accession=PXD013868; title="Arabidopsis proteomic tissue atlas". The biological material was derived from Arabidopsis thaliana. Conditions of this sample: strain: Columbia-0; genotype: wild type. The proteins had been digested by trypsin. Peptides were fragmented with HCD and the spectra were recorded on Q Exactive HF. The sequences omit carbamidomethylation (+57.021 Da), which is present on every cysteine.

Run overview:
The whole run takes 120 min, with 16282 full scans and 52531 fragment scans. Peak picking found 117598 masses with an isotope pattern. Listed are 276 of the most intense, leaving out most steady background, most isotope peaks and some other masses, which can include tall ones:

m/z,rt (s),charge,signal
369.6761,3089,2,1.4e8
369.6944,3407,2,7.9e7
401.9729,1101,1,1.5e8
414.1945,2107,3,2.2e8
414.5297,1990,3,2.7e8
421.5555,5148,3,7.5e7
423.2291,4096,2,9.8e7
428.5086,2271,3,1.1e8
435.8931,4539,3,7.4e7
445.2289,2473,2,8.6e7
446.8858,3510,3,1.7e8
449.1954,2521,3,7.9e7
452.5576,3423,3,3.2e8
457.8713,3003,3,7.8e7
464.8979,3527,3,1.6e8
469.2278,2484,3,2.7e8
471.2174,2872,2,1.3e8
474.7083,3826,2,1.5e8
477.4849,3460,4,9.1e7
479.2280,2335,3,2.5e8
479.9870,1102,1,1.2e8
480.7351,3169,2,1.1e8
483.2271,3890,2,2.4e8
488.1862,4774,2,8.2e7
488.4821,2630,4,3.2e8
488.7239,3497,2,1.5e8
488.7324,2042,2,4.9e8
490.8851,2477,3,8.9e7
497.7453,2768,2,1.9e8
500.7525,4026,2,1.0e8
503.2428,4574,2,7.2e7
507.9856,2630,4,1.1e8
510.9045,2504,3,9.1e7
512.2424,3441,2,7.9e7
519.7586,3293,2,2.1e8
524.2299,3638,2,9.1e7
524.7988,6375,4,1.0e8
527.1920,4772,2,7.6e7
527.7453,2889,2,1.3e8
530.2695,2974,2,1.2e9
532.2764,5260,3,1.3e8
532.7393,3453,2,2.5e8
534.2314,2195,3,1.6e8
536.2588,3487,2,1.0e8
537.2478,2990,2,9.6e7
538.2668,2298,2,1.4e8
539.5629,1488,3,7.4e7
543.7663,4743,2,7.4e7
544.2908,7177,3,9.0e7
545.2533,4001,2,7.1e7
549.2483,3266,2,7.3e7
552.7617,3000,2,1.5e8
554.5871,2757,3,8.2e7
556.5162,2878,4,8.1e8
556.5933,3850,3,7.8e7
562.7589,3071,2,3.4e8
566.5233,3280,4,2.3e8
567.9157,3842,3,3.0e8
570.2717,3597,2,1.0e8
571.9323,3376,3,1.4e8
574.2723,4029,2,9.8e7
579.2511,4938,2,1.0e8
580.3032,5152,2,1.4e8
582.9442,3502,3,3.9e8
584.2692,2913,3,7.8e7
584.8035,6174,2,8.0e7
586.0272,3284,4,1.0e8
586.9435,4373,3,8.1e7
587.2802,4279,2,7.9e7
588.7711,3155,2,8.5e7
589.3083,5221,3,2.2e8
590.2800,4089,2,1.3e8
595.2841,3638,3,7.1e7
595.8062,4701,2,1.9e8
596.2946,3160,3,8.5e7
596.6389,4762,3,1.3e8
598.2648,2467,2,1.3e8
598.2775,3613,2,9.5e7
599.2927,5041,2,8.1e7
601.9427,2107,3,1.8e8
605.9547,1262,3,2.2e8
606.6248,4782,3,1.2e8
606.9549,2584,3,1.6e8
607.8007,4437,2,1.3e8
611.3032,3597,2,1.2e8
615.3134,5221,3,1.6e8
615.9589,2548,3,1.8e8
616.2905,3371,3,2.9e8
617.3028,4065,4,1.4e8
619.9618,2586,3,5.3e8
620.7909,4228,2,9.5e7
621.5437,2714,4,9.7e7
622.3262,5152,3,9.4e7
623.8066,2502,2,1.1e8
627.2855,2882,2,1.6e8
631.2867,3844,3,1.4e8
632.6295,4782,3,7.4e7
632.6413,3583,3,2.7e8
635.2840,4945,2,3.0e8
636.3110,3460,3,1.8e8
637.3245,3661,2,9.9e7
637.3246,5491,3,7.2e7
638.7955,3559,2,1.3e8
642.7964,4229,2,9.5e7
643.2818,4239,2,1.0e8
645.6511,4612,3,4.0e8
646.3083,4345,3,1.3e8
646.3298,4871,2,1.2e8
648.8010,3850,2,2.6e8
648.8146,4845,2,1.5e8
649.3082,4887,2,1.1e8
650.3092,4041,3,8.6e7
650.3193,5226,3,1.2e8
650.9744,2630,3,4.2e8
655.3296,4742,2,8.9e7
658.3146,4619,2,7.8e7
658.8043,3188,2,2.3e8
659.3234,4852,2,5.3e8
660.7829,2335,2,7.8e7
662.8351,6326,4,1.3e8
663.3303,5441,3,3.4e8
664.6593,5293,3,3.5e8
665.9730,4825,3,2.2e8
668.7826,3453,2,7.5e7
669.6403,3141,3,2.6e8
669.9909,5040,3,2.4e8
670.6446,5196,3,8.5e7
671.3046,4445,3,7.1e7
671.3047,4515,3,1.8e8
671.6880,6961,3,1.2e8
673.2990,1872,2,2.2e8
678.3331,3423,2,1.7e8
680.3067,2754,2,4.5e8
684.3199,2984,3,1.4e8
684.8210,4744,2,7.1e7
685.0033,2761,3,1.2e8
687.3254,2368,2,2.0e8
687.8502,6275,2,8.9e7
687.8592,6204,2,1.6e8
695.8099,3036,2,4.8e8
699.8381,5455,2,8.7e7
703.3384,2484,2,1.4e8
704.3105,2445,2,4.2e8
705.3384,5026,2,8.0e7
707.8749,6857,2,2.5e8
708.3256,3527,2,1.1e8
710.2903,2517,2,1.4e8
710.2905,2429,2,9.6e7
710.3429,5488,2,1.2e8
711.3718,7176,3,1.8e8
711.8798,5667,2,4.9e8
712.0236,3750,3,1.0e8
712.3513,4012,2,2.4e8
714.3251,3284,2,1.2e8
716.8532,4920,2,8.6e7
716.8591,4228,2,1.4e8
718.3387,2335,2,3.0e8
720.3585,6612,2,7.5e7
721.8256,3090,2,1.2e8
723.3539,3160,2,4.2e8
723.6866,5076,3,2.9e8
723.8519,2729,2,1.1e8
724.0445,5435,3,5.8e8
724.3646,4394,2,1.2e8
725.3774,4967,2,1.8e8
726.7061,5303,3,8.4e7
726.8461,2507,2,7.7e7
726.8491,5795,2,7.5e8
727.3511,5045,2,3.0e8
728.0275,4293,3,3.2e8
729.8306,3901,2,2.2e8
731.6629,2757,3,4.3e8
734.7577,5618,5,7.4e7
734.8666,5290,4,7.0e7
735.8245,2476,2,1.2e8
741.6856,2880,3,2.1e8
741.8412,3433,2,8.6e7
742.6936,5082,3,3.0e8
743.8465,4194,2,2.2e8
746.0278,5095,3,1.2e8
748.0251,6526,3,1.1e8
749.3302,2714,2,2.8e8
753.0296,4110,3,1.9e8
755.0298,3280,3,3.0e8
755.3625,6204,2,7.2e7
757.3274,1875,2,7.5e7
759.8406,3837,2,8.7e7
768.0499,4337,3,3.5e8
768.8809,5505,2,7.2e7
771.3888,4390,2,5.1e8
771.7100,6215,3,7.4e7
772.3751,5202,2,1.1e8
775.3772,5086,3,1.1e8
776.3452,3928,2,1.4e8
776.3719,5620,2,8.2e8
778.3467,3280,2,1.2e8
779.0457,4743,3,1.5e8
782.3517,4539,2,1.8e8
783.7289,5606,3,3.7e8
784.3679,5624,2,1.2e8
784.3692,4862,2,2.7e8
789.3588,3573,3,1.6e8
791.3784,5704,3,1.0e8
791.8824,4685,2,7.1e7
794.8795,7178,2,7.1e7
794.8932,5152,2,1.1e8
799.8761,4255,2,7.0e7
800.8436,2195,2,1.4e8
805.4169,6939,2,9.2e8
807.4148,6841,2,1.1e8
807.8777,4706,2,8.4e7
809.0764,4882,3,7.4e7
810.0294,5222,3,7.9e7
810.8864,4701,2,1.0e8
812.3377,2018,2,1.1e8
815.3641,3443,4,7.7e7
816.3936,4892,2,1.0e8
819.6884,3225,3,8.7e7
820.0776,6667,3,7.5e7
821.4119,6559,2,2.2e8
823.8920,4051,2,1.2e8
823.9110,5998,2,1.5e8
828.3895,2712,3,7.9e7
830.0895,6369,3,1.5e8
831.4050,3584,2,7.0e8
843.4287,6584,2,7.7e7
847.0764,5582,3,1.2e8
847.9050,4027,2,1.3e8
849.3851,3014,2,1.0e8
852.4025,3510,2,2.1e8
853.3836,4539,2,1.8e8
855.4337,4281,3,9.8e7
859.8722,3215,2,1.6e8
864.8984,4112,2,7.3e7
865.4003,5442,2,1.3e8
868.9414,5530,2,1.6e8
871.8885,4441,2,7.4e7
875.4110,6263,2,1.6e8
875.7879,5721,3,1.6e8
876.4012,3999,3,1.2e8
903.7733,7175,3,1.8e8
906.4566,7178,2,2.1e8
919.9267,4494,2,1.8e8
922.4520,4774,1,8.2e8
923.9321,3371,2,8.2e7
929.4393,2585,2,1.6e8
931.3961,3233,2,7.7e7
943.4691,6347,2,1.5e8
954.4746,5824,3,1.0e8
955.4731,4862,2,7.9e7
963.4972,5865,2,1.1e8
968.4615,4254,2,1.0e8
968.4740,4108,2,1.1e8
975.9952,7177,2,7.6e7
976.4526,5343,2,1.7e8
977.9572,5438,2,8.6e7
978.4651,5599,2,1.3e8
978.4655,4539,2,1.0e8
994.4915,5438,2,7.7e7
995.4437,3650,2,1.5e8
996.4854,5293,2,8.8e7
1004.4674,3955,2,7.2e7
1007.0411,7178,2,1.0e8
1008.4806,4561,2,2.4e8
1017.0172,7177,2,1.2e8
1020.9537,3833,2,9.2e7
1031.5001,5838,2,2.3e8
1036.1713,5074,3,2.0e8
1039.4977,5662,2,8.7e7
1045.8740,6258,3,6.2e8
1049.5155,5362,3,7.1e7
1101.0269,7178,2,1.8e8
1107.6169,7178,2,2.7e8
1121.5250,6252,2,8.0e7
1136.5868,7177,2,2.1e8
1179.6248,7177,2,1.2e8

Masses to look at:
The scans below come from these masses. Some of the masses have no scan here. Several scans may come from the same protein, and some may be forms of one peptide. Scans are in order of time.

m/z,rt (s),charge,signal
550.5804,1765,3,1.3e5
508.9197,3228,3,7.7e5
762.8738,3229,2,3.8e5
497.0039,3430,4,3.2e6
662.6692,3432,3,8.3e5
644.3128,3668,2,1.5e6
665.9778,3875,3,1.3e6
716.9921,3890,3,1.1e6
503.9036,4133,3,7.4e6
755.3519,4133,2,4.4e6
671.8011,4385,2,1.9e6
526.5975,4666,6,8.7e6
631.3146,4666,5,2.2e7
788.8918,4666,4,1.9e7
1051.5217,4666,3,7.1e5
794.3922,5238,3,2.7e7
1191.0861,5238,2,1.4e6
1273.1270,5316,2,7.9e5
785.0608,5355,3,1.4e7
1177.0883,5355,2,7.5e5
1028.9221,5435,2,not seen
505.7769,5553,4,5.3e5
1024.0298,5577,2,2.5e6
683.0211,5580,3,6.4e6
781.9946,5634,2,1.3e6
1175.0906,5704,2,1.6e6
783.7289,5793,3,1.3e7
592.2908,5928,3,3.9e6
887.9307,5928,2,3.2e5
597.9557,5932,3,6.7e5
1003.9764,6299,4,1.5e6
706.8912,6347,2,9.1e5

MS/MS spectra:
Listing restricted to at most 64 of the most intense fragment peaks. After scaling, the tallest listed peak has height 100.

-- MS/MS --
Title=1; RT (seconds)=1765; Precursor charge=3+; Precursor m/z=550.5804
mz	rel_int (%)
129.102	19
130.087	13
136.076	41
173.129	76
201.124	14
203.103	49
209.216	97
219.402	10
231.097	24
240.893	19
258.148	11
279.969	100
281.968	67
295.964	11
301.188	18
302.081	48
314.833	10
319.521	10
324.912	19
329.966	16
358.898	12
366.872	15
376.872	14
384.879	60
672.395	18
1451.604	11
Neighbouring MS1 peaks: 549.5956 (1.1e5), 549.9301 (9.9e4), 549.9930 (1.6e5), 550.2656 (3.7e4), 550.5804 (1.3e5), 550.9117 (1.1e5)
Ion assignments:
- 301.188: y3 +PGK
- 201.124: b2 +TV
- 258.148: b3 +G
- 129.102: y1-H2O
- 130.087: y1-NH3
- 173.129: a2
- 136.076: immonium Y
Best match: TVGSETSYEEEHPGK, 0.60
From: NHL domain-containing protein (At3g14860, A0A384L8N7), if the peptide is right

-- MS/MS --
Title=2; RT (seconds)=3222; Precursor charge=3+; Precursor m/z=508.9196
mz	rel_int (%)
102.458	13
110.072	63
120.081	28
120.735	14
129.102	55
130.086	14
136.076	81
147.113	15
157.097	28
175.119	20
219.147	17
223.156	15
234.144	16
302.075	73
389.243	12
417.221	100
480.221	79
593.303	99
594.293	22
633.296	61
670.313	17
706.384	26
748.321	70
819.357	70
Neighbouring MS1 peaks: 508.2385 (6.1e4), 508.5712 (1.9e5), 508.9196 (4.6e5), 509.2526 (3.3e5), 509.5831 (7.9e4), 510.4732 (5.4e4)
Ion assignments:
- 175.119: y1 +R
- 417.221: y4 +GNA
- 633.296: y6 +SE
- 748.321: y7 +D
- 819.357: y8 +A
- 480.221: b4
- 593.303: b5 +L
- 706.384: b6 +L
- 223.156: a2
- 110.072: immonium H
Best match: HINDLLADSEGNAR, 0.99
From: External alternative NAD(P)H-ubiquinone oxidoreductase B1, mitochondrial (NDB1, Q1JPL4)

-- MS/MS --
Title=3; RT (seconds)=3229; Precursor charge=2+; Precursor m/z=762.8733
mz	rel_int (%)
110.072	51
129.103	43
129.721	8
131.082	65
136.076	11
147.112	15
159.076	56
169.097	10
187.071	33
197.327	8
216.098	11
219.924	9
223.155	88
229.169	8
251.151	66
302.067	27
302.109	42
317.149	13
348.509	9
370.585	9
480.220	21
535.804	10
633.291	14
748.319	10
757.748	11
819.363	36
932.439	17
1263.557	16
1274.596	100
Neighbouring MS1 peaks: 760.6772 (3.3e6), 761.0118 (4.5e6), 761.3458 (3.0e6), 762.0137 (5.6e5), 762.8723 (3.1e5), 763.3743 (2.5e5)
The same neutral mass as scan 2, at another charge and at about the same time. Shared peaks include scan 2's b4, y6, y7 and y8.
Ion assignments:
- 633.291: y6
- 748.319: y7 +D
- 819.363: y8 +A
- 932.439: y9 +L
- 1274.596: y12 +NDL
- 251.151: b2 +HI
- 480.220: b4 +ND
- 223.155: a2
- 159.076: AD-CO internal
- 187.071: AD internal
- 110.072: immonium H
Best match: HINDLLADSEGNAR, 0.90
From: External alternative NAD(P)H-ubiquinone oxidoreductase B1, mitochondrial (NDB1, Q1JPL4)

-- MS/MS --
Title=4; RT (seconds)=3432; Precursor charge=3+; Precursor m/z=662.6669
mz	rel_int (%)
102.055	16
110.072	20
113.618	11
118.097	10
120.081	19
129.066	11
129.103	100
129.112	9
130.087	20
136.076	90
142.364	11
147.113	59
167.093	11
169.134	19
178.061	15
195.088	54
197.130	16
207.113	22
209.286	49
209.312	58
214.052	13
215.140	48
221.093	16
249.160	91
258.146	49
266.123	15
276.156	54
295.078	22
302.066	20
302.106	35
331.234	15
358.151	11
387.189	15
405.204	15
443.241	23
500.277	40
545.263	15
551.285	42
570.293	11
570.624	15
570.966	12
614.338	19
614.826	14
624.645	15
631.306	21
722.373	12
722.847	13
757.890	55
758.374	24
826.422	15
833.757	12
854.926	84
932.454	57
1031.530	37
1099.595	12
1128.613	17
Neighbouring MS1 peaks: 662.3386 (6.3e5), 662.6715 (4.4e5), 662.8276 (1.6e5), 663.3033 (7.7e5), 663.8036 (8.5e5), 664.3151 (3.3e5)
Ion assignments:
- 147.113: y1 +K
- 276.156: y2 +E
- 405.204: y3 +E
- 500.277: y8 2+
- 614.338: y10 2+ +VE
- 722.373: y12 2+ +TD
- 757.890: y13 2+ +A
- 826.422: y14 2+ +H
- 551.285: y14 3+
- 854.926: y15 2+ +G
- 570.293: y15 3+
- 624.645: y16 3+ +Y
- 129.103: y1-H2O
- 130.087: y1-NH3
- 258.146: y2-H2O
- 387.189: y3-H2O
- 249.160: a2
- 266.123: GHA internal
- 358.151: YGH internal
- 102.055: immonium E
- 110.072: immonium H
- 136.076: immonium Y
- 570.624: y15 3+ isotope
Best match: IYGHATDVEIRPLDEEK selected as M+1, 0.90
From: hypothetical protein (At1g28510, A0A654EDP4)

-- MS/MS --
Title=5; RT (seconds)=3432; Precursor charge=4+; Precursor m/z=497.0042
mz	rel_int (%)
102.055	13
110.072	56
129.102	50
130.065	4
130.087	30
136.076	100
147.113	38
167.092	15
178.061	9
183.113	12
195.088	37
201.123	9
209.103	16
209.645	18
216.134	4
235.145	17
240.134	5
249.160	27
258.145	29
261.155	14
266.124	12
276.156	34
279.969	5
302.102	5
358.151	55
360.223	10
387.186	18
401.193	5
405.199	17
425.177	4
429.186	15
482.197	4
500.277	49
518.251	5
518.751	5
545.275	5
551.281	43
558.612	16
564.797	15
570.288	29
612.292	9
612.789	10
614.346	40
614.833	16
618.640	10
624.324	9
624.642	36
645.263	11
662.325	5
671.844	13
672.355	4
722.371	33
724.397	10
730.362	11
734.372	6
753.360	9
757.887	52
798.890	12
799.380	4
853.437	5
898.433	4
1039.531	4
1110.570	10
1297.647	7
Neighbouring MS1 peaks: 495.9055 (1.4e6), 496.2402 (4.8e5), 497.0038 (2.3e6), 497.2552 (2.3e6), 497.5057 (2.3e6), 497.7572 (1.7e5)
Ion assignments:
- 147.113: y1 +K
- 276.156: y2 +E
- 405.199: y3 +E
- 730.362: y6 +PLD
- 500.277: y8 2+ +IR
- 564.797: y9 2+ +E
- 671.844: y11 2+ +DV
- 722.371: y12 2+ +T
- 757.887: y13 2+ +A
- 551.281: y14 3+ +H
- 570.288: y15 3+ +G
- 624.642: y16 3+ +Y
- 129.102: y1-H2O
- 130.087: y1-NH3
- 258.145: y2-H2O
- 387.186: y3-H2O
- 1110.570: y9-H2O
- 249.160: a2
- 167.092: GH-CO internal
- 195.088: GH internal
- 209.103: HA internal
- 266.124: GHA internal
- 358.151: YGH internal
- 425.177: HATD internal
- 429.186: YGHA internal
- 102.055: immonium E
- 110.072: immonium H
- 136.076: immonium Y
Best match: IYGHATDVEIRPLDEEK, 0.99
From: hypothetical protein (At1g28510, A0A654EDP4)

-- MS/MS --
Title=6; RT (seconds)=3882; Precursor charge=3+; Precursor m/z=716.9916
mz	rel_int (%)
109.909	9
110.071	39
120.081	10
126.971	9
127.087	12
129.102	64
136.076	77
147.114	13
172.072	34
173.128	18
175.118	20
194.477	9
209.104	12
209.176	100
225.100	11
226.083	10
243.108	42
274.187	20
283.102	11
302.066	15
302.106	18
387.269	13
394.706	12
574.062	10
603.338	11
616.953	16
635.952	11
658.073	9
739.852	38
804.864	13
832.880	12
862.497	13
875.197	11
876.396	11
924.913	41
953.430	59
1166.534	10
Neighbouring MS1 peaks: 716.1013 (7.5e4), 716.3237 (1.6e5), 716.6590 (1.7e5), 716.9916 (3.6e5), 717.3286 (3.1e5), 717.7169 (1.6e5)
Ion assignments:
- 175.118: y1 +R
- 274.187: y2 +V
- 387.269: y3 +L
- 862.497: y7
- 739.852: y13 2+
- 832.880: y15 2+ +GE
- 876.396: y16 2+ +S
- 924.913: y17 2+ +P
- 953.430: y18 2+ +G
- 635.952: y18 3+
- 172.072: b2 +NG
- 243.108: b3 +A
- 225.100: b3-H2O
- 226.083: b3-NH3
- 283.102: b4-NH3
- 120.081: immonium F
Best match: NGAGPSGEGGEEEDGFRDLVR selected as M+1, 0.99
From: Nuclear/nucleolar GTPase 2 (NUG2, Q9C923)

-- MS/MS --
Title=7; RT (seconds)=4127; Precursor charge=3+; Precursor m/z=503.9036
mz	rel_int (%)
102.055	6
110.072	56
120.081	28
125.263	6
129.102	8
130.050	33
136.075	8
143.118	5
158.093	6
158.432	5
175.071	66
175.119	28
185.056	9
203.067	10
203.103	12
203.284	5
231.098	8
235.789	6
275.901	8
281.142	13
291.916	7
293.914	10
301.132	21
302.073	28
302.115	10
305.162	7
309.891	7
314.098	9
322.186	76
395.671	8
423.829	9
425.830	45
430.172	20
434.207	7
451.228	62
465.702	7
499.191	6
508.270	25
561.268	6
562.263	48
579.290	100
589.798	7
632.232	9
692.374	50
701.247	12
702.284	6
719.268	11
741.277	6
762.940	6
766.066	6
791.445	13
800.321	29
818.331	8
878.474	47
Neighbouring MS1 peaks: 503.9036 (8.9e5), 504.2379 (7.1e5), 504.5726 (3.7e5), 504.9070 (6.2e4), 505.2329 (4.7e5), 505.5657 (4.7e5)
Ion assignments:
- 175.119: y1 +R
- 322.186: y2 +F
- 451.228: y3 +E
- 579.290: y4 +Q
- 692.374: y5 +I
- 791.445: y6 +V
- 878.474: y7 +S
- 508.270: y8 2+ +H
- 589.798: y9 2+ +Y
- 203.067: b2 +DS
- 632.232: b5 +EYH
- 719.268: b6 +S
- 818.331: b7 +V
- 158.093: y1-NH3
- 305.162: y2-NH3
- 434.207: y3-NH3
- 562.263: y4-NH3
- 281.142: y4-H2O 2+
- 185.056: b2-H2O
- 314.098: b3-H2O
- 701.247: b6-H2O
- 800.321: b7-H2O
- 175.071: a2
- 301.132: YH internal
- 430.172: EYH internal
- 102.055: immonium E
- 110.072: immonium H
- 120.081: immonium F
- 136.075: immonium Y
Best match: DSEYHSVIQEFR, 0.99
From: Vacuolar sorting protein 18 (VPS18, F4IDS7)

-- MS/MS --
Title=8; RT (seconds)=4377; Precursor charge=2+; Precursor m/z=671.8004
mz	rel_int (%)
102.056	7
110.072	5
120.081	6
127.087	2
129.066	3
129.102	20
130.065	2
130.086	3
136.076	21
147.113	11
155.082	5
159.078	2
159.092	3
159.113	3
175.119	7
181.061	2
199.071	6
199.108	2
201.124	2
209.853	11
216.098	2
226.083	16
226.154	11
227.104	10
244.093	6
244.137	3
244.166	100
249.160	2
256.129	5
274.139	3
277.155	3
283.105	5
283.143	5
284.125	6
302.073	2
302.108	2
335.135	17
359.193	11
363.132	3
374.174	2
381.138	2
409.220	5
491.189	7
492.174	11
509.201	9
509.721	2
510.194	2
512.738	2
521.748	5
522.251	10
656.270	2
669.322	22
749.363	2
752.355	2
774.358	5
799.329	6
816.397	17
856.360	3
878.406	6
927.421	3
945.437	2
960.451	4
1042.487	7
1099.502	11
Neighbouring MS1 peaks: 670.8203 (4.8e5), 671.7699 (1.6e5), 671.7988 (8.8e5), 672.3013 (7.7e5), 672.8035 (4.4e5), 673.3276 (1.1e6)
Ion assignments:
- 147.113: y1 +K
- 244.166: y2 +P
- 359.193: y3 +D
- 522.251: y4 +Y
- 669.322: y5 +F
- 816.397: y6 +F
- 945.437: y7 +E
- 1042.487: y8 +P
- 521.748: y8 2+
- 1099.502: y9 +G
- 244.093: b2 +EN
- 129.102: y1-H2O
- 130.086: y1-NH3
- 226.154: y2-H2O
- 927.421: y7-H2O
- 512.738: y8-H2O 2+
- 226.083: b2-H2O
- 283.105: b3-H2O
- 381.138: b4-NH3
- 509.201: b5-H2O
- 656.270: b6-H2O
- 102.056: a1
- 216.098: a2
- 127.087: GP-CO internal
- 155.082: GP internal
- 199.108: PE-CO internal
- 227.104: PE internal
- 284.125: GPE internal
- 374.174: PEF internal
- 799.329: PEFFYD internal
- 120.081: immonium F
- 136.076: immonium Y
Best match: ENGPEFFYDPK, 0.99
From: Vacuolar sorting protein 18 (VPS18, F4IDS7)

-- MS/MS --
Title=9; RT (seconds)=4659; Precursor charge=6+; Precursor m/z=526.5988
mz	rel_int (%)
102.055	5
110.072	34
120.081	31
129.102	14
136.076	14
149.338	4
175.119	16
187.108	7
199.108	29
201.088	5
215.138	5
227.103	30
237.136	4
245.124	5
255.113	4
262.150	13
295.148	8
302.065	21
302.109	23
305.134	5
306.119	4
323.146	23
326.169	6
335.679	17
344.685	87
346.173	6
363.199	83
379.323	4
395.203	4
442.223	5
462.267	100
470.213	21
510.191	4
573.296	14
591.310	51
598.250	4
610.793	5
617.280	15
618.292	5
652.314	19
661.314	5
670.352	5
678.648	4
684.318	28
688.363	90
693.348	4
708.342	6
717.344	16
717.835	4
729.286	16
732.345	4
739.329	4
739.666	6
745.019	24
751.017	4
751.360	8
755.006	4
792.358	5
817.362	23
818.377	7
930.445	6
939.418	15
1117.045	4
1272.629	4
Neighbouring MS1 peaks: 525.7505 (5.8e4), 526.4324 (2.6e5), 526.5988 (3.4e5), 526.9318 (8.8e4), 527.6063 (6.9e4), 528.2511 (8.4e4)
Ion assignments:
- 175.119: y1 +R
- 262.150: y2 +S
- 363.199: y3 +T
- 462.267: y4 +V
- 591.310: y5 +E
- 688.363: y6 +P
- 344.685: y6 2+
- 323.146: b3 +ANH
- 470.213: b4 +F
- 617.280: b5 +F
- 817.362: b7 +AE
- 930.445: b8 +L
- 684.318: b17 3+
- 717.344: b18 3+ +V
- 751.017: b19 3+ +T
- 245.124: y2-NH3
- 346.173: y3-NH3
- 573.296: y5-H2O
- 670.352: y6-H2O
- 335.679: y6-H2O 2+
- 305.134: b3-H2O
- 306.119: b3-NH3
- 1272.629: b22-H2O 2+
- 295.148: a3
- 442.223: a4
- 199.108: TP internal
- 201.088: AE internal
- 215.138: TI internal
- 227.103: PE internal
- 326.169: LPD internal
- 102.055: immonium E
- 110.072: immonium H
- 120.081: immonium F
- 136.076: immonium Y
Best match: ANHFFAELPDKDLHHYDVTITPEVTSR selected as M+2, 0.99
From: Protein argonaute 1 (AGO1, O04379)

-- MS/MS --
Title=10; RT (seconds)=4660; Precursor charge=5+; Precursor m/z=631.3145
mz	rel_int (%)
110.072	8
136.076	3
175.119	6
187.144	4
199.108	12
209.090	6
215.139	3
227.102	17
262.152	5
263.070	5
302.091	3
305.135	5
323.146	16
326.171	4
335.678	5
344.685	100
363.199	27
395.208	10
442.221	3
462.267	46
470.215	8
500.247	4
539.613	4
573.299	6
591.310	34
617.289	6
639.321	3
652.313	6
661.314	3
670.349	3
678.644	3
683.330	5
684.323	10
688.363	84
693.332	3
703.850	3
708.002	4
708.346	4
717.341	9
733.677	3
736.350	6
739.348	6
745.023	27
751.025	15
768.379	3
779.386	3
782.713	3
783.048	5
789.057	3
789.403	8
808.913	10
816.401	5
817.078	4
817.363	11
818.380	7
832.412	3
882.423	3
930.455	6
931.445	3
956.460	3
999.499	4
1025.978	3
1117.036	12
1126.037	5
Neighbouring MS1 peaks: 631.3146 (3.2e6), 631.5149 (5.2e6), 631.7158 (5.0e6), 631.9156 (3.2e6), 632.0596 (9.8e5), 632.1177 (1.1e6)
Ion assignments:
- 175.119: y1 +R
- 262.152: y2 +S
- 363.199: y3 +T
- 462.267: y4 +V
- 591.310: y5 +E
- 688.363: y6 +P
- 344.685: y6 2+
- 789.403: y7 +T
- 395.208: y7 2+
- 323.146: b3 +ANH
- 470.215: b4 +F
- 617.289: b5 +F
- 817.363: b7 +AE
- 930.455: b8 +L
- 693.332: b12 2+
- 500.247: b13 3+ +L
- 1025.978: b17 2+
- 684.323: b17 3+
- 717.341: b18 3+ +V
- 1126.037: b19 2+ +T
- 751.025: b19 3+
- 573.299: y5-H2O
- 670.349: y6-H2O
- 335.678: y6-H2O 2+
- 305.135: b3-H2O
- 1117.036: b19-H2O 2+
- 442.221: a4
- 187.144: TI-CO internal
- 199.108: TP internal
- 215.139: TI internal
- 227.102: PE internal
- 326.171: LPD internal
- 110.072: immonium H
- 136.076: immonium Y
Best match: ANHFFAELPDKDLHHYDVTITPEVTSR, 0.99
From: Protein argonaute 1 (AGO1, O04379)

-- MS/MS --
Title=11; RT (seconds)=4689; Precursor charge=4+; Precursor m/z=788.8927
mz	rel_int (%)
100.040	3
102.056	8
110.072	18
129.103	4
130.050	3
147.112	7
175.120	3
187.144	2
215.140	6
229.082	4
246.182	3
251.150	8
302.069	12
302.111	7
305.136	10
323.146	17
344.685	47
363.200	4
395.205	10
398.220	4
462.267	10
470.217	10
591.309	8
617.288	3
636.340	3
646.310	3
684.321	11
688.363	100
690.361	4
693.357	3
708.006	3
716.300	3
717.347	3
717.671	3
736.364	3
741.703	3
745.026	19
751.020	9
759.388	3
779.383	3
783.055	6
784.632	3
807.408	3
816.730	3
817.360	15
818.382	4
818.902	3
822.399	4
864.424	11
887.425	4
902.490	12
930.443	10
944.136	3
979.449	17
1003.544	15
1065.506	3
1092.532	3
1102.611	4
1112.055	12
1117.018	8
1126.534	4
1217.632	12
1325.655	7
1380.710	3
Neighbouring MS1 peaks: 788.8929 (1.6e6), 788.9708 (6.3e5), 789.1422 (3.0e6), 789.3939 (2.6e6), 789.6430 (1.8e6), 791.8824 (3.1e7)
Same neutral mass as scan 10, in a different charge state and at about the same time. Recurring here: scan 10's b19 3+, y1, y3, y4, y5, y6, y6 2+ and y7 2+.
Ion assignments:
- 175.120: y1 +R
- 363.200: y3 +TS
- 462.267: y4 +V
- 591.309: y5 +E
- 688.363: y6 +P
- 344.685: y6 2+
- 395.205: y7 2+ +T
- 902.490: y8 +I
- 1003.544: y9 +T
- 1102.611: y10 +V
- 1217.632: y11 +D
- 1380.710: y12 +Y
- 759.388: y13 2+ +H
- 1112.055: y19 2+
- 741.703: y19 3+
- 944.136: y24 3+
- 323.146: b3 +ANH
- 470.217: b4 +F
- 617.288: b5 +F
- 817.360: b7 +AE
- 930.443: b8 +L
- 684.321: b17 3+
- 717.347: b18 3+ +V
- 751.020: b19 3+ +T
- 822.399: b21 3+ +IT
- 818.902: y14-H2O 2+
- 305.136: b3-H2O
- 1117.018: b19-H2O 2+
- 784.632: prec-NH3 4+
- 187.144: TI-CO internal
- 215.140: TI internal
- 251.150: LH internal
- 102.056: immonium E
- 110.072: immonium H
Best match: ANHFFAELPDKDLHHYDVTITPEVTSR, 0.99
From: Protein argonaute 1 (AGO1, O04379)

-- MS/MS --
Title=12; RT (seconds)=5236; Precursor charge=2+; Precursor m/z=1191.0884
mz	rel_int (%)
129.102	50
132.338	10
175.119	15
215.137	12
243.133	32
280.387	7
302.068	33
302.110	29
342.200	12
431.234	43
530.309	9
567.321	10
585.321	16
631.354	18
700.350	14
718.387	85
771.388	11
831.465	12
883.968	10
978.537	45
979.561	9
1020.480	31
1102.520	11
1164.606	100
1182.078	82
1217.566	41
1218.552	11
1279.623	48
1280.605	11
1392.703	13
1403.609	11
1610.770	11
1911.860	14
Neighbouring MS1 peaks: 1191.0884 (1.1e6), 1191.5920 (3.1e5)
Ion assignments:
- 175.119: y1 +R
- 431.234: y3 +QQ
- 530.309: y4 +V
- 631.354: y5 +T
- 718.387: y6 +S
- 831.465: y7 +I
- 978.537: y8 +F
- 1164.606: y10 +GE
- 1279.623: y11 +D
- 1392.703: y12 +L
- 1610.770: y13 +W(+31.99)
- 1911.860: y16 +DDA
- 1020.480: y17 2+ +K
- 243.133: b2 +EL
- 342.200: b3 +V
- 585.321: b5 +KD
- 700.350: b6 +D
- 771.388: b7 +A
- 1102.520: b9 +W(+31.99)L
- 1217.566: b10 +D
- 1403.609: b12 +GE
- 567.321: b5-H2O
- 215.137: a2
- 1182.078: prec-H2O 2+
Best match: ELVKDDAW(+31.99)LDGEFISTVQQR, 0.90
From: Malate dehydrogenase 1, cytoplasmic (MDH1, P93819)

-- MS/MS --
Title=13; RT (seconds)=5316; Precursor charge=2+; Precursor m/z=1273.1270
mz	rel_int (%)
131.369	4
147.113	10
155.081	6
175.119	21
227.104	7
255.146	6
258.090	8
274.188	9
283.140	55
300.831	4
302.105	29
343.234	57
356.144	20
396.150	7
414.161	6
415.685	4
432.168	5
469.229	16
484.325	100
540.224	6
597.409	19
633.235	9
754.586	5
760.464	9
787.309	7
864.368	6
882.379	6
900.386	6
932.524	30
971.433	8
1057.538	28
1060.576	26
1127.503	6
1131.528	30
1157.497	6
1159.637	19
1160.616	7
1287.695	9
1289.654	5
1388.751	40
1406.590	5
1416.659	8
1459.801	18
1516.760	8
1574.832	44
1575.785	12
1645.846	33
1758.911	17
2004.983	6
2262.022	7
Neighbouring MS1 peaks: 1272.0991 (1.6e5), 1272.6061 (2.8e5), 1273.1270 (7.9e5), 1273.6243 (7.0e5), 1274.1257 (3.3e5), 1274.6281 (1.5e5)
Ion assignments:
- 175.119: y1 +R
- 274.188: y2 +V
- 484.325: y4 +PI
- 597.409: y5 +L
- 760.464: y6 +Y
- 932.524: y8 +GD
- 1060.576: y9 +Q
- 1159.637: y10 +V
- 1287.695: y11 +Q
- 1388.751: y12 +T
- 1459.801: y13 +A
- 1574.832: y14 +N(+0.98)
- 1645.846: y15 +A
- 1758.911: y16 +L
- 1057.538: y19 2+ +PEE
- 432.168: b5
- 787.309: b8 +PEE
- 900.386: b9 +L
- 971.433: b10 +A
- 1157.497: b12 +N(+0.98)A
- 414.161: b5-H2O
- 882.379: b9-H2O
- 227.104: PE internal
- 356.144: PEE internal
- 469.229: PEEL internal
Best match: AGDSTPEELAN(+0.98)ATQVQGDYLPIVR, 0.99
From: Large ribosomal subunit protein eL13z (RPL13B, P41127)

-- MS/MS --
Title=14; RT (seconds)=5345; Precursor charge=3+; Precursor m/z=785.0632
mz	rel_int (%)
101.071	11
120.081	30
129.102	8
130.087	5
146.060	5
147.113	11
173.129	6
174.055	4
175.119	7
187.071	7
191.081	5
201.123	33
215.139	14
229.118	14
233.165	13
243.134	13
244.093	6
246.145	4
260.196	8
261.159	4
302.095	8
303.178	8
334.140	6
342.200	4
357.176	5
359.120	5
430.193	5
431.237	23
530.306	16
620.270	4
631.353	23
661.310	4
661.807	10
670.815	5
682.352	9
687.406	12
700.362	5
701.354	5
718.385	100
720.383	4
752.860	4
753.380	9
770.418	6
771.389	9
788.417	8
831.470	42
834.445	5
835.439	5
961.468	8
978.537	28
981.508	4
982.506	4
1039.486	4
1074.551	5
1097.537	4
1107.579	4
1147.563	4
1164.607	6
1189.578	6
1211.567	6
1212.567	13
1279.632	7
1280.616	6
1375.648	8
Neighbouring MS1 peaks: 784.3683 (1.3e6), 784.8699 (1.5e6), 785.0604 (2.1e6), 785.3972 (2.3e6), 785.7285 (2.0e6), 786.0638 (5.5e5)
Relative to scan 12, this peptide measures about 27.99 Da lighter. Recurring here: scan 12's y3, y4, y5, y6, y7, y8, y10 and y11. Moved by the same mass: that scan's b10 to 1189.578.
Ion assignments:
- 175.119: y1 +R
- 303.178: y2 +Q
- 431.237: y3 +Q
- 530.306: y4 +V
- 631.353: y5 +T
- 718.385: y6 +S
- 831.470: y7 +I
- 978.537: y8 +F
- 1107.579: y9 +E
- 1164.607: y10 +G
- 1279.632: y11 +D
- 243.134: b2 +EL
- 342.200: b3 +V
- 771.389: b7
- 961.468: b8 +W(+3.99)
- 1074.551: b9 +L
- 1189.578: b10 +D
- 1375.648: b12 +GE
- 701.354: y6-NH3
- 1147.563: y10-NH3
- 753.380: b7-H2O
- 752.860: b13-H2O 2+
- 215.139: a2
- 173.129: IS-CO internal
- 187.071: DA internal
- 201.123: IS internal
- 229.118: LD internal
- 233.165: FI-CO internal
- 261.159: FI internal
- 334.140: GEF internal
- 430.193: KDDA internal
- 101.071: immonium Q
- 120.081: immonium F
Best match: ELVKDDAW(+3.99)LDGEFISTVQQR, 0.90
From: Malate dehydrogenase 1, cytoplasmic (MDH1, P93819)

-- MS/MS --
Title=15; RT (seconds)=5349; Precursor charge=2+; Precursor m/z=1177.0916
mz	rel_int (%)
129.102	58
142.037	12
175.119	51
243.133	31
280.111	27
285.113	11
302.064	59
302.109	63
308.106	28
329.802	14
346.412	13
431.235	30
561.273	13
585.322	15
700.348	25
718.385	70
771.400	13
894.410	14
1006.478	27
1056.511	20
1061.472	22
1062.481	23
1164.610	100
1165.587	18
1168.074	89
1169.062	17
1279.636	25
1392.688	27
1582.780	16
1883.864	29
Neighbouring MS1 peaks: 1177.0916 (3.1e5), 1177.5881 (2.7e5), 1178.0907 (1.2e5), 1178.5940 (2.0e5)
Same neutral mass as scan 14, at another charge and at about the same time. Shared peaks include scan 14's b2, b7, y1, y3, y6, y10 and y11.
Ion assignments:
- 175.119: y1 +R
- 431.235: y3 +QQ
- 718.385: y6 +STV
- 1164.610: y10
- 1279.636: y11 +D
- 1392.688: y12 +L
- 1582.780: y13 +W(+3.99)
- 1883.864: y16 +DDA
- 1006.478: y17 2+ +K
- 243.133: b2 +EL
- 585.322: b5 +VKD
- 700.348: b6 +D
- 771.400: b7 +A
- 1168.074: prec-H2O 2+
Best match: ELVKDDAW(+3.99)LDGEFISTVQQR, 0.90
From: Malate dehydrogenase 1, cytoplasmic (MDH1, P93819)

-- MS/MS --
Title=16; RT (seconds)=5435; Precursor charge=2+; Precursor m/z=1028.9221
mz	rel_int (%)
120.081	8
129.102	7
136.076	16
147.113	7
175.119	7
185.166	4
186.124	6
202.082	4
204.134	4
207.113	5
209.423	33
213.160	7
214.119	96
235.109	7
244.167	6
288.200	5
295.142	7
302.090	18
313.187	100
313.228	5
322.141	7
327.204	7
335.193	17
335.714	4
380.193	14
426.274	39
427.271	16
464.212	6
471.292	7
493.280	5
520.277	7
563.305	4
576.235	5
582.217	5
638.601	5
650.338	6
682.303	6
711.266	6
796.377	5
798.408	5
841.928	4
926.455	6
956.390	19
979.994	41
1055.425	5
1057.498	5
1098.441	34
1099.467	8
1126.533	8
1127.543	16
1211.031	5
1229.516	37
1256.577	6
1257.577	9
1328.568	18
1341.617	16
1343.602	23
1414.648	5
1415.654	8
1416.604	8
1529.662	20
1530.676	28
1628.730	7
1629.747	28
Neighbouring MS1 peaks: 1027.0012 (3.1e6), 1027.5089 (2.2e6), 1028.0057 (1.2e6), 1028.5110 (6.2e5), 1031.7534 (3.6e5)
Ion assignments:
- 175.119: y1 +R
- 464.212: y4 +SSD
- 956.390: y8
- 1229.516: y11 +MAA
- 1328.568: y12 +V
- 235.109: b2 +SF
- 322.141: b3 +S
- 582.217: b5-H2O
- 711.266: b6-H2O
- 207.113: a2
- 120.081: immonium F
- 136.076: immonium Y
Best match: SFSYDEVMAACNAFSSDR, 0.90
From: ATSIK (At3g08760, A0A384KX76)

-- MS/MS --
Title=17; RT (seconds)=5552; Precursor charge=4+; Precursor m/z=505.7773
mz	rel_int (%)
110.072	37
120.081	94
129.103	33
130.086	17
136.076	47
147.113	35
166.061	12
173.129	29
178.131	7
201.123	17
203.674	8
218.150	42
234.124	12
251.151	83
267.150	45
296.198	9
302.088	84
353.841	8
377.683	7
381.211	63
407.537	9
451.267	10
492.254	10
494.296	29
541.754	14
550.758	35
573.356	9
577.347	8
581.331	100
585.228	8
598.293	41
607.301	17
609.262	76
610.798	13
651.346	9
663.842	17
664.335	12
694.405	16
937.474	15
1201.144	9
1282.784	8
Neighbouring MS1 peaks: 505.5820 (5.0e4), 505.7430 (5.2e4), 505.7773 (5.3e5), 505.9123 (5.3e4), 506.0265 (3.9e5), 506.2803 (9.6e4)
Ion assignments:
- 147.113: y1 +K
- 218.150: y2 +A
- 381.211: y3 +Y
- 494.296: y4 +L
- 581.331: y5 +S
- 694.405: y6 +L
- 251.151: b2 +LH
- 609.262: b5 +NED
- 550.758: b10 2+
- 607.301: b11 2+ +L
- 663.842: b12 2+ +L
- 129.103: y1-H2O
- 130.086: y1-NH3
- 201.123: y2-NH3
- 541.754: b10-H2O 2+
- 598.293: b11-H2O 2+
- 451.267: IHSL internal
- 492.254: PGIHS internal
- 110.072: immonium H
- 136.076: immonium Y
Best match: LHNEDPGIHSLLLSLYAK, 0.99
From: Vacuolar sorting protein 18 (VPS18, F4IDS7)

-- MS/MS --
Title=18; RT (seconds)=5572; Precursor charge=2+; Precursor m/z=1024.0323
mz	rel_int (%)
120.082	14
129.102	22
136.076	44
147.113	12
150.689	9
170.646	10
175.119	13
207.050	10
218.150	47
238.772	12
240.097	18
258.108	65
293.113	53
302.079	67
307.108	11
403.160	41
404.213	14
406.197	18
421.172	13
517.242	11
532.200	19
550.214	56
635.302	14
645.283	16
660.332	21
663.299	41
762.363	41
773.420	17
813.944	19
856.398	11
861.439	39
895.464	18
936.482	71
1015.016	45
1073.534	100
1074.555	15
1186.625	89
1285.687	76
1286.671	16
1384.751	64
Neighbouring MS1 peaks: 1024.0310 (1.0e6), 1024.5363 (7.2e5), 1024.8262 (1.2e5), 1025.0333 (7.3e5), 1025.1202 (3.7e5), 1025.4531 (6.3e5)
Ion assignments:
- 147.113: y1 +K
- 218.150: y2 +A
- 404.213: y4 +GE
- 660.332: y6 +QQ
- 773.420: y7 +I
- 936.482: y8 +Y
- 1073.534: y9 +H
- 1186.625: y10 +L
- 1285.687: y11 +V
- 1384.751: y12 +V
- 813.944: y14 2+ +EI
- 895.464: y15 2+ +Y
- 258.108: b2 +EQ
- 421.172: b3 +Y
- 550.214: b4 +E
- 663.299: b5 +I
- 762.363: b6 +V
- 861.439: b7 +V
- 129.102: y1-H2O
- 240.097: b2-H2O
- 403.160: b3-H2O
- 532.200: b4-H2O
- 645.283: b5-H2O
- 635.302: a5
- 1015.016: prec-H2O 2+
- 293.113: YE internal
- 406.197: YEI internal
- 136.076: immonium Y
Best match: EQYEIVVLHYIQQGEAK, 0.99
From: Vacuolar sorting protein 18 (VPS18, F4IDS7)

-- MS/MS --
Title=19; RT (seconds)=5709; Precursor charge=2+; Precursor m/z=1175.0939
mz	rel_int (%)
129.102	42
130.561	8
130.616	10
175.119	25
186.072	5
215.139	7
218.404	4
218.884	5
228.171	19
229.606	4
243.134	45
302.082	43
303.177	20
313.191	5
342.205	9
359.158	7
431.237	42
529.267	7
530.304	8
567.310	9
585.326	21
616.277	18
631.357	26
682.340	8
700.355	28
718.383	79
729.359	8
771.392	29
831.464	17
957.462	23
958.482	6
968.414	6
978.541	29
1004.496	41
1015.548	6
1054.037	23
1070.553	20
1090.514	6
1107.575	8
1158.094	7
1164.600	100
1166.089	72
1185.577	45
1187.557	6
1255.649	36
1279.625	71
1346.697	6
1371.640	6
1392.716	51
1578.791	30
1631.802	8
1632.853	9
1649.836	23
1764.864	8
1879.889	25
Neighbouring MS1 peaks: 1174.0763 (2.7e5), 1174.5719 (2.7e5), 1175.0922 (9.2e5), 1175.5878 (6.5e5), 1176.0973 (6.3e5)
Compared with scan 14, the neutral mass is about 3.99 Da lighter. The peaks in common include scan 14's y4, y5, y6, y7, y8, y9, y10 and y11. Moved by the same mass: scan 14's b8 to 957.462, b9 to 1070.553, b10 to 1185.577, b12 to 1371.640.
Ion assignments:
- 175.119: y1 +R
- 303.177: y2 +Q
- 431.237: y3 +Q
- 530.304: y4 +V
- 631.357: y5 +T
- 718.383: y6 +S
- 831.464: y7 +I
- 978.541: y8 +F
- 1107.575: y9 +E
- 1164.600: y10 +G
- 1279.625: y11 +D
- 1392.716: y12 +L
- 1578.791: y13 +W
- 1649.836: y14 +A
- 1764.864: y15 +D
- 1879.889: y16 +D
- 1004.496: y17 2+ +K
- 1054.037: y18 2+ +V
- 243.134: b2 +EL
- 342.205: b3 +V
- 585.326: b5 +KD
- 700.355: b6 +D
- 771.392: b7 +A
- 957.462: b8 +W
- 1070.553: b9 +L
- 1185.577: b10 +D
- 1371.640: b12 +GE
- 1631.802: b14 +FI
- 567.310: b5-H2O
- 682.340: b6-H2O
- 215.139: a2
- 1166.089: prec-H2O 2+
- 228.171: VK internal
- 359.158: KDD internal
Best match: ELVKDDAWLDGEFISTVQQR, 0.99
From: Malate dehydrogenase 1, cytoplasmic (MDH1, P93819)

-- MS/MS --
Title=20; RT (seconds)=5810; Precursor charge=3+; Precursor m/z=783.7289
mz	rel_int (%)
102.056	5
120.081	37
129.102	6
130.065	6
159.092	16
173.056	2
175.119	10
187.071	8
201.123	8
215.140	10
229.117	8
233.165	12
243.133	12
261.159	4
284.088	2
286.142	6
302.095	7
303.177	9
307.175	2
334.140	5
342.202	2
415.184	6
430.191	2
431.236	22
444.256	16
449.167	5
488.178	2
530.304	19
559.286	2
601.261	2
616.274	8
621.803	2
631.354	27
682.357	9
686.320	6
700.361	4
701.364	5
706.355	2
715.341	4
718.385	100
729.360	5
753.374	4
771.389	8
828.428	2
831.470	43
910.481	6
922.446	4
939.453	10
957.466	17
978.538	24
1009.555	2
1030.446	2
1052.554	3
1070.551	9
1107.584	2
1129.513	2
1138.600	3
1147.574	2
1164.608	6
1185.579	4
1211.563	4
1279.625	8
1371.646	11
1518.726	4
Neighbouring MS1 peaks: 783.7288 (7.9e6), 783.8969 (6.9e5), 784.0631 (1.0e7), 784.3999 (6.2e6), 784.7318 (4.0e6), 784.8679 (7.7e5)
Same neutral mass as scan 19, at another charge, but 2 min later. Recurring here: that scan's y4, y5, y6, y7, y8, y9, y10 and y11.
Ion assignments:
- 175.119: y1 +R
- 303.177: y2 +Q
- 431.236: y3 +Q
- 530.304: y4 +V
- 631.354: y5 +T
- 718.385: y6 +S
- 831.470: y7 +I
- 978.538: y8 +F
- 1107.584: y9 +E
- 1164.608: y10 +G
- 1279.625: y11 +D
- 243.133: b2 +EL
- 342.202: b3 +V
- 771.389: b7
- 957.466: b8 +W
- 1070.551: b9 +L
- 1185.579: b10 +D
- 621.803: b11 2+ +G
- 1371.646: b12 +E
- 686.320: b12 2+
- 1518.726: b13 +F
- 307.175: y5-H2O 2+
- 701.364: y6-NH3
- 1147.574: y10-NH3
- 753.374: b7-H2O
- 939.453: b8-H2O
- 102.056: a1
- 215.140: a2
- 173.056: DG internal
- 187.071: DA internal
- 201.123: IS internal
- 229.117: LD internal
- 233.165: FI-CO internal
- 261.159: FI internal
- 286.142: LDG internal
- 334.140: GEF internal
- 415.184: LDGE internal
- 430.191: KDDA internal
- 449.167: DGEF internal
- 488.178: DDAW internal
- 120.081: immonium F
- 159.092: immonium W
Best match: ELVKDDAWLDGEFISTVQQR, 0.99
From: Malate dehydrogenase 1, cytoplasmic (MDH1, P93819)

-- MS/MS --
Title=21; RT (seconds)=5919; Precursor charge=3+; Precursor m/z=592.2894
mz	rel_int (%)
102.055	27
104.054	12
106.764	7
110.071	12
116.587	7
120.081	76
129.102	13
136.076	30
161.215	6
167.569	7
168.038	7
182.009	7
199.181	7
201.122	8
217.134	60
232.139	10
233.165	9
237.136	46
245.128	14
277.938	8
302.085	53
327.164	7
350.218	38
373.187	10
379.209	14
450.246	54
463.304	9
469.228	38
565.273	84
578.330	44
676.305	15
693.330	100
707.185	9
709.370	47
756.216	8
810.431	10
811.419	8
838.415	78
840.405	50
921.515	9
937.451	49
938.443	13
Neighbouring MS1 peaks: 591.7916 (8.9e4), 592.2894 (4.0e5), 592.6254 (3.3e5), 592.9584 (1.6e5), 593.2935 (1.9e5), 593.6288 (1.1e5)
Ion assignments:
- 232.139: y2 +GR
- 379.209: y3 +F
- 450.246: y4 +A
- 565.273: y5 +D
- 693.330: y6 +Q
- 840.405: y7 +F
- 937.451: y8 +P
- 469.228: y8 2+
- 237.136: b2 +VH
- 350.218: b3 +L
- 463.304: b4 +L
- 578.330: b5 +D
- 709.370: b6 +M
- 838.415: b7 +E
- 676.305: y6-NH3
- 217.134: PF-CO internal
- 245.128: PF internal
- 373.187: PFQ internal
- 102.055: immonium E
- 104.054: immonium M
- 110.071: immonium H
- 120.081: immonium F
Best match: VHLLDMEPFQDAFGR, 0.99
From: Nuclear/nucleolar GTPase 2 (NUG2, Q9C923)

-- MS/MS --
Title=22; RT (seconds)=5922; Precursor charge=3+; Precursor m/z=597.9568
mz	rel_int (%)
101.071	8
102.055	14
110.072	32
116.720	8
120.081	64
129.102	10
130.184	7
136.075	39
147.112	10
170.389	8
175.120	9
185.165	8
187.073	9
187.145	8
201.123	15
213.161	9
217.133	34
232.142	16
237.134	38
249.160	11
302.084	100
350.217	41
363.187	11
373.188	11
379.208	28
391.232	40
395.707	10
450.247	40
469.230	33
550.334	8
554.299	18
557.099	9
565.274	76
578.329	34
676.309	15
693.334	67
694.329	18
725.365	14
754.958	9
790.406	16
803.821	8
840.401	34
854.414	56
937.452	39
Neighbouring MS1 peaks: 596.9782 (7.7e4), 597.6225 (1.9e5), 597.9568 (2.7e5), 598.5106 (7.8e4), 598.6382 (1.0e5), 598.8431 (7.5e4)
Ion assignments:
- 175.120: y1 +R
- 232.142: y2 +G
- 379.208: y3 +F
- 450.247: y4 +A
- 565.274: y5 +D
- 693.334: y6 +Q
- 840.401: y7 +F
- 937.452: y8 +P
- 469.230: y8 2+
- 237.134: b2 +VH
- 350.217: b3 +L
- 578.329: b5 +LD
- 725.365: b6 +M(+15.99)
- 363.187: b6 2+
- 854.414: b7 +E
- 676.309: y6-NH3
- 790.406: b7-CH4SO
- 550.334: a5
- 187.073: DA internal
- 373.188: PFQ internal
- 101.071: immonium Q
- 102.055: immonium E
- 110.072: immonium H
- 120.081: immonium F
Best match: VHLLDM(+15.99)EPFQDAFGR selected as M+1, 0.99
From: Nuclear/nucleolar GTPase 2 (NUG2, Q9C923)

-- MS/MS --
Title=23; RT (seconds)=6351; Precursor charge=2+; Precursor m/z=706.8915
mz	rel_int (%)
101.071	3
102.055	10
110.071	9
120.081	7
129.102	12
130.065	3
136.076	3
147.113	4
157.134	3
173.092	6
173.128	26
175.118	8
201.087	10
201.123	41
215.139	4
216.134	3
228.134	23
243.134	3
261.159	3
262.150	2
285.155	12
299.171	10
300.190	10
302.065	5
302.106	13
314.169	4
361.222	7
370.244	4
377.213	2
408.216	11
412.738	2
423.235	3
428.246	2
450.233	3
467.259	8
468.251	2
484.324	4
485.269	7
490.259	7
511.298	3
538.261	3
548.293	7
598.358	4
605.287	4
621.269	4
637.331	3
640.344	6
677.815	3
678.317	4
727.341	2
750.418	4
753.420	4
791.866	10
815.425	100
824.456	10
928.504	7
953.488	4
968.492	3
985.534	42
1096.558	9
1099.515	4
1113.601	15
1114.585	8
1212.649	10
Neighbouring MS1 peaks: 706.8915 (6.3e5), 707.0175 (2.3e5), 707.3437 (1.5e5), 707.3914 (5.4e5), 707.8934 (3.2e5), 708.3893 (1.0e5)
Ion assignments:
- 175.118: y1 +R
- 262.150: y2 +S
- 361.222: y3 +V
- 490.259: y4 +E
- 605.287: y5 +D
- 815.425: y7 +PI
- 408.216: y7 2+
- 928.504: y8 +L
- 985.534: y9 +G
- 1113.601: y10 +Q
- 1212.649: y11 +V
- 201.123: b2 +SI
- 300.190: b3 +V
- 428.246: b4 +Q
- 485.269: b5 +G
- 598.358: b6 +L
- 968.492: y9-NH3
- 1096.558: y10-NH3
- 548.293: y10-H2O 2+
- 467.259: b5-H2O
- 468.251: b5-NH3
- 173.128: a2
- 228.134: VQ internal
- 285.155: VQG internal
- 299.171: QGL internal
- 101.071: immonium Q
- 102.055: immonium E
Best match: SIVQGLPIDEVSR, 0.99
From: Malate dehydrogenase 1, cytoplasmic (MDH1, P93819)

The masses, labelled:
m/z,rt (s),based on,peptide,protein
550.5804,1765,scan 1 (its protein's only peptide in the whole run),TVGSETSYEEEHPGK (uncertain),"NHL domain-containing protein (A0A384L8N7), if the peptide is right (rests on one peptide)"
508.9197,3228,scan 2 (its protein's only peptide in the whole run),HINDLLADSEGNAR,NDB1 (rests on one peptide)
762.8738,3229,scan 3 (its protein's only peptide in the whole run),HINDLLADSEGNAR,NDB1 (rests on one peptide)
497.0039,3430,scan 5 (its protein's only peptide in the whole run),IYGHATDVEIRPLDEEK,hypothetical protein (A0A654EDP4) (rests on one peptide)
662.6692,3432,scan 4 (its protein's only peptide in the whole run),IYGHATDVEIRPLDEEK selected as M+1,hypothetical protein (A0A654EDP4) (rests on one peptide)
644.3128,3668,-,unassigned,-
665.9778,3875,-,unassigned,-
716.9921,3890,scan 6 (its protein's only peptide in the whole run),NGAGPSGEGGEEEDGFRDLVR selected as M+1,NUG2 (rests on one peptide)
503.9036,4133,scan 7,DSEYHSVIQEFR,VPS18
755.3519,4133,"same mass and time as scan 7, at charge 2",DSEYHSVIQEFR,VPS18
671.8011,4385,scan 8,ENGPEFFYDPK,VPS18
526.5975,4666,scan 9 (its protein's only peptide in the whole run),ANHFFAELPDKDLHHYDVTITPEVTSR selected as M+2,AGO1 (rests on one peptide)
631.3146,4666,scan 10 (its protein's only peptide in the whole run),ANHFFAELPDKDLHHYDVTITPEVTSR,AGO1 (rests on one peptide)
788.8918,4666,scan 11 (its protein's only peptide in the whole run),ANHFFAELPDKDLHHYDVTITPEVTSR,AGO1 (rests on one peptide)
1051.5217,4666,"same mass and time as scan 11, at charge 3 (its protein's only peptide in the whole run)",ANHFFAELPDKDLHHYDVTITPEVTSR,AGO1 (rests on one peptide)
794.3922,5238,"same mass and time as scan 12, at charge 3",ELVKDDAW(+31.99)LDGEFISTVQQR,MDH1
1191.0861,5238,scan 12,ELVKDDAW(+31.99)LDGEFISTVQQR,MDH1
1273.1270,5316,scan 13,AGDSTPEELAN(+0.98)ATQVQGDYLPIVR,RPL13B
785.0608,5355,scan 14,ELVKDDAW(+3.99)LDGEFISTVQQR,MDH1
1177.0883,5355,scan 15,ELVKDDAW(+3.99)LDGEFISTVQQR,MDH1
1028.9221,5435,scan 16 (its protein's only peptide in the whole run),SFSYDEVMAACNAFSSDR,ATSIK (A0A384KX76) (rests on one peptide)
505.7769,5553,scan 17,LHNEDPGIHSLLLSLYAK,VPS18
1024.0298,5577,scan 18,EQYEIVVLHYIQQGEAK,VPS18
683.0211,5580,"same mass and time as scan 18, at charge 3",EQYEIVVLHYIQQGEAK,VPS18
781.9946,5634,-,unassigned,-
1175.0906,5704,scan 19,ELVKDDAWLDGEFISTVQQR,MDH1
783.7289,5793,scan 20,ELVKDDAWLDGEFISTVQQR,MDH1
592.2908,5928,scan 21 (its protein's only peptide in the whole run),VHLLDMEPFQDAFGR,NUG2 (rests on one peptide)
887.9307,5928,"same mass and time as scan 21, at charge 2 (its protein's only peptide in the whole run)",VHLLDMEPFQDAFGR,NUG2 (rests on one peptide)
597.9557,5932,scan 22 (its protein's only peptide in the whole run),VHLLDM(+15.99)EPFQDAFGR selected as M+1,NUG2 (rests on one peptide)
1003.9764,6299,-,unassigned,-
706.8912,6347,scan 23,SIVQGLPIDEVSR,MDH1

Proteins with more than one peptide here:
- Scans 6, 21 and 22: 2 peptides of Nuclear/nucleolar GTPase 2 (NUG2, Q9C923). These scans cover residues 127-141 and 173-193 of its 576 residues.
- Scans 7, 8, 17 and 18: 4 peptides of Vacuolar sorting protein 18 (VPS18, F4IDS7). These scans cover residues 488-499, 535-551, 628-645 and 665-675 of its 988 residues.
- Scans 12, 14, 15, 19, 20 and 23: 2 peptides of Malate dehydrogenase 1, cytoplasmic (MDH1, P93819). These scans cover residues 212-231 and 298-310 of its 332 residues.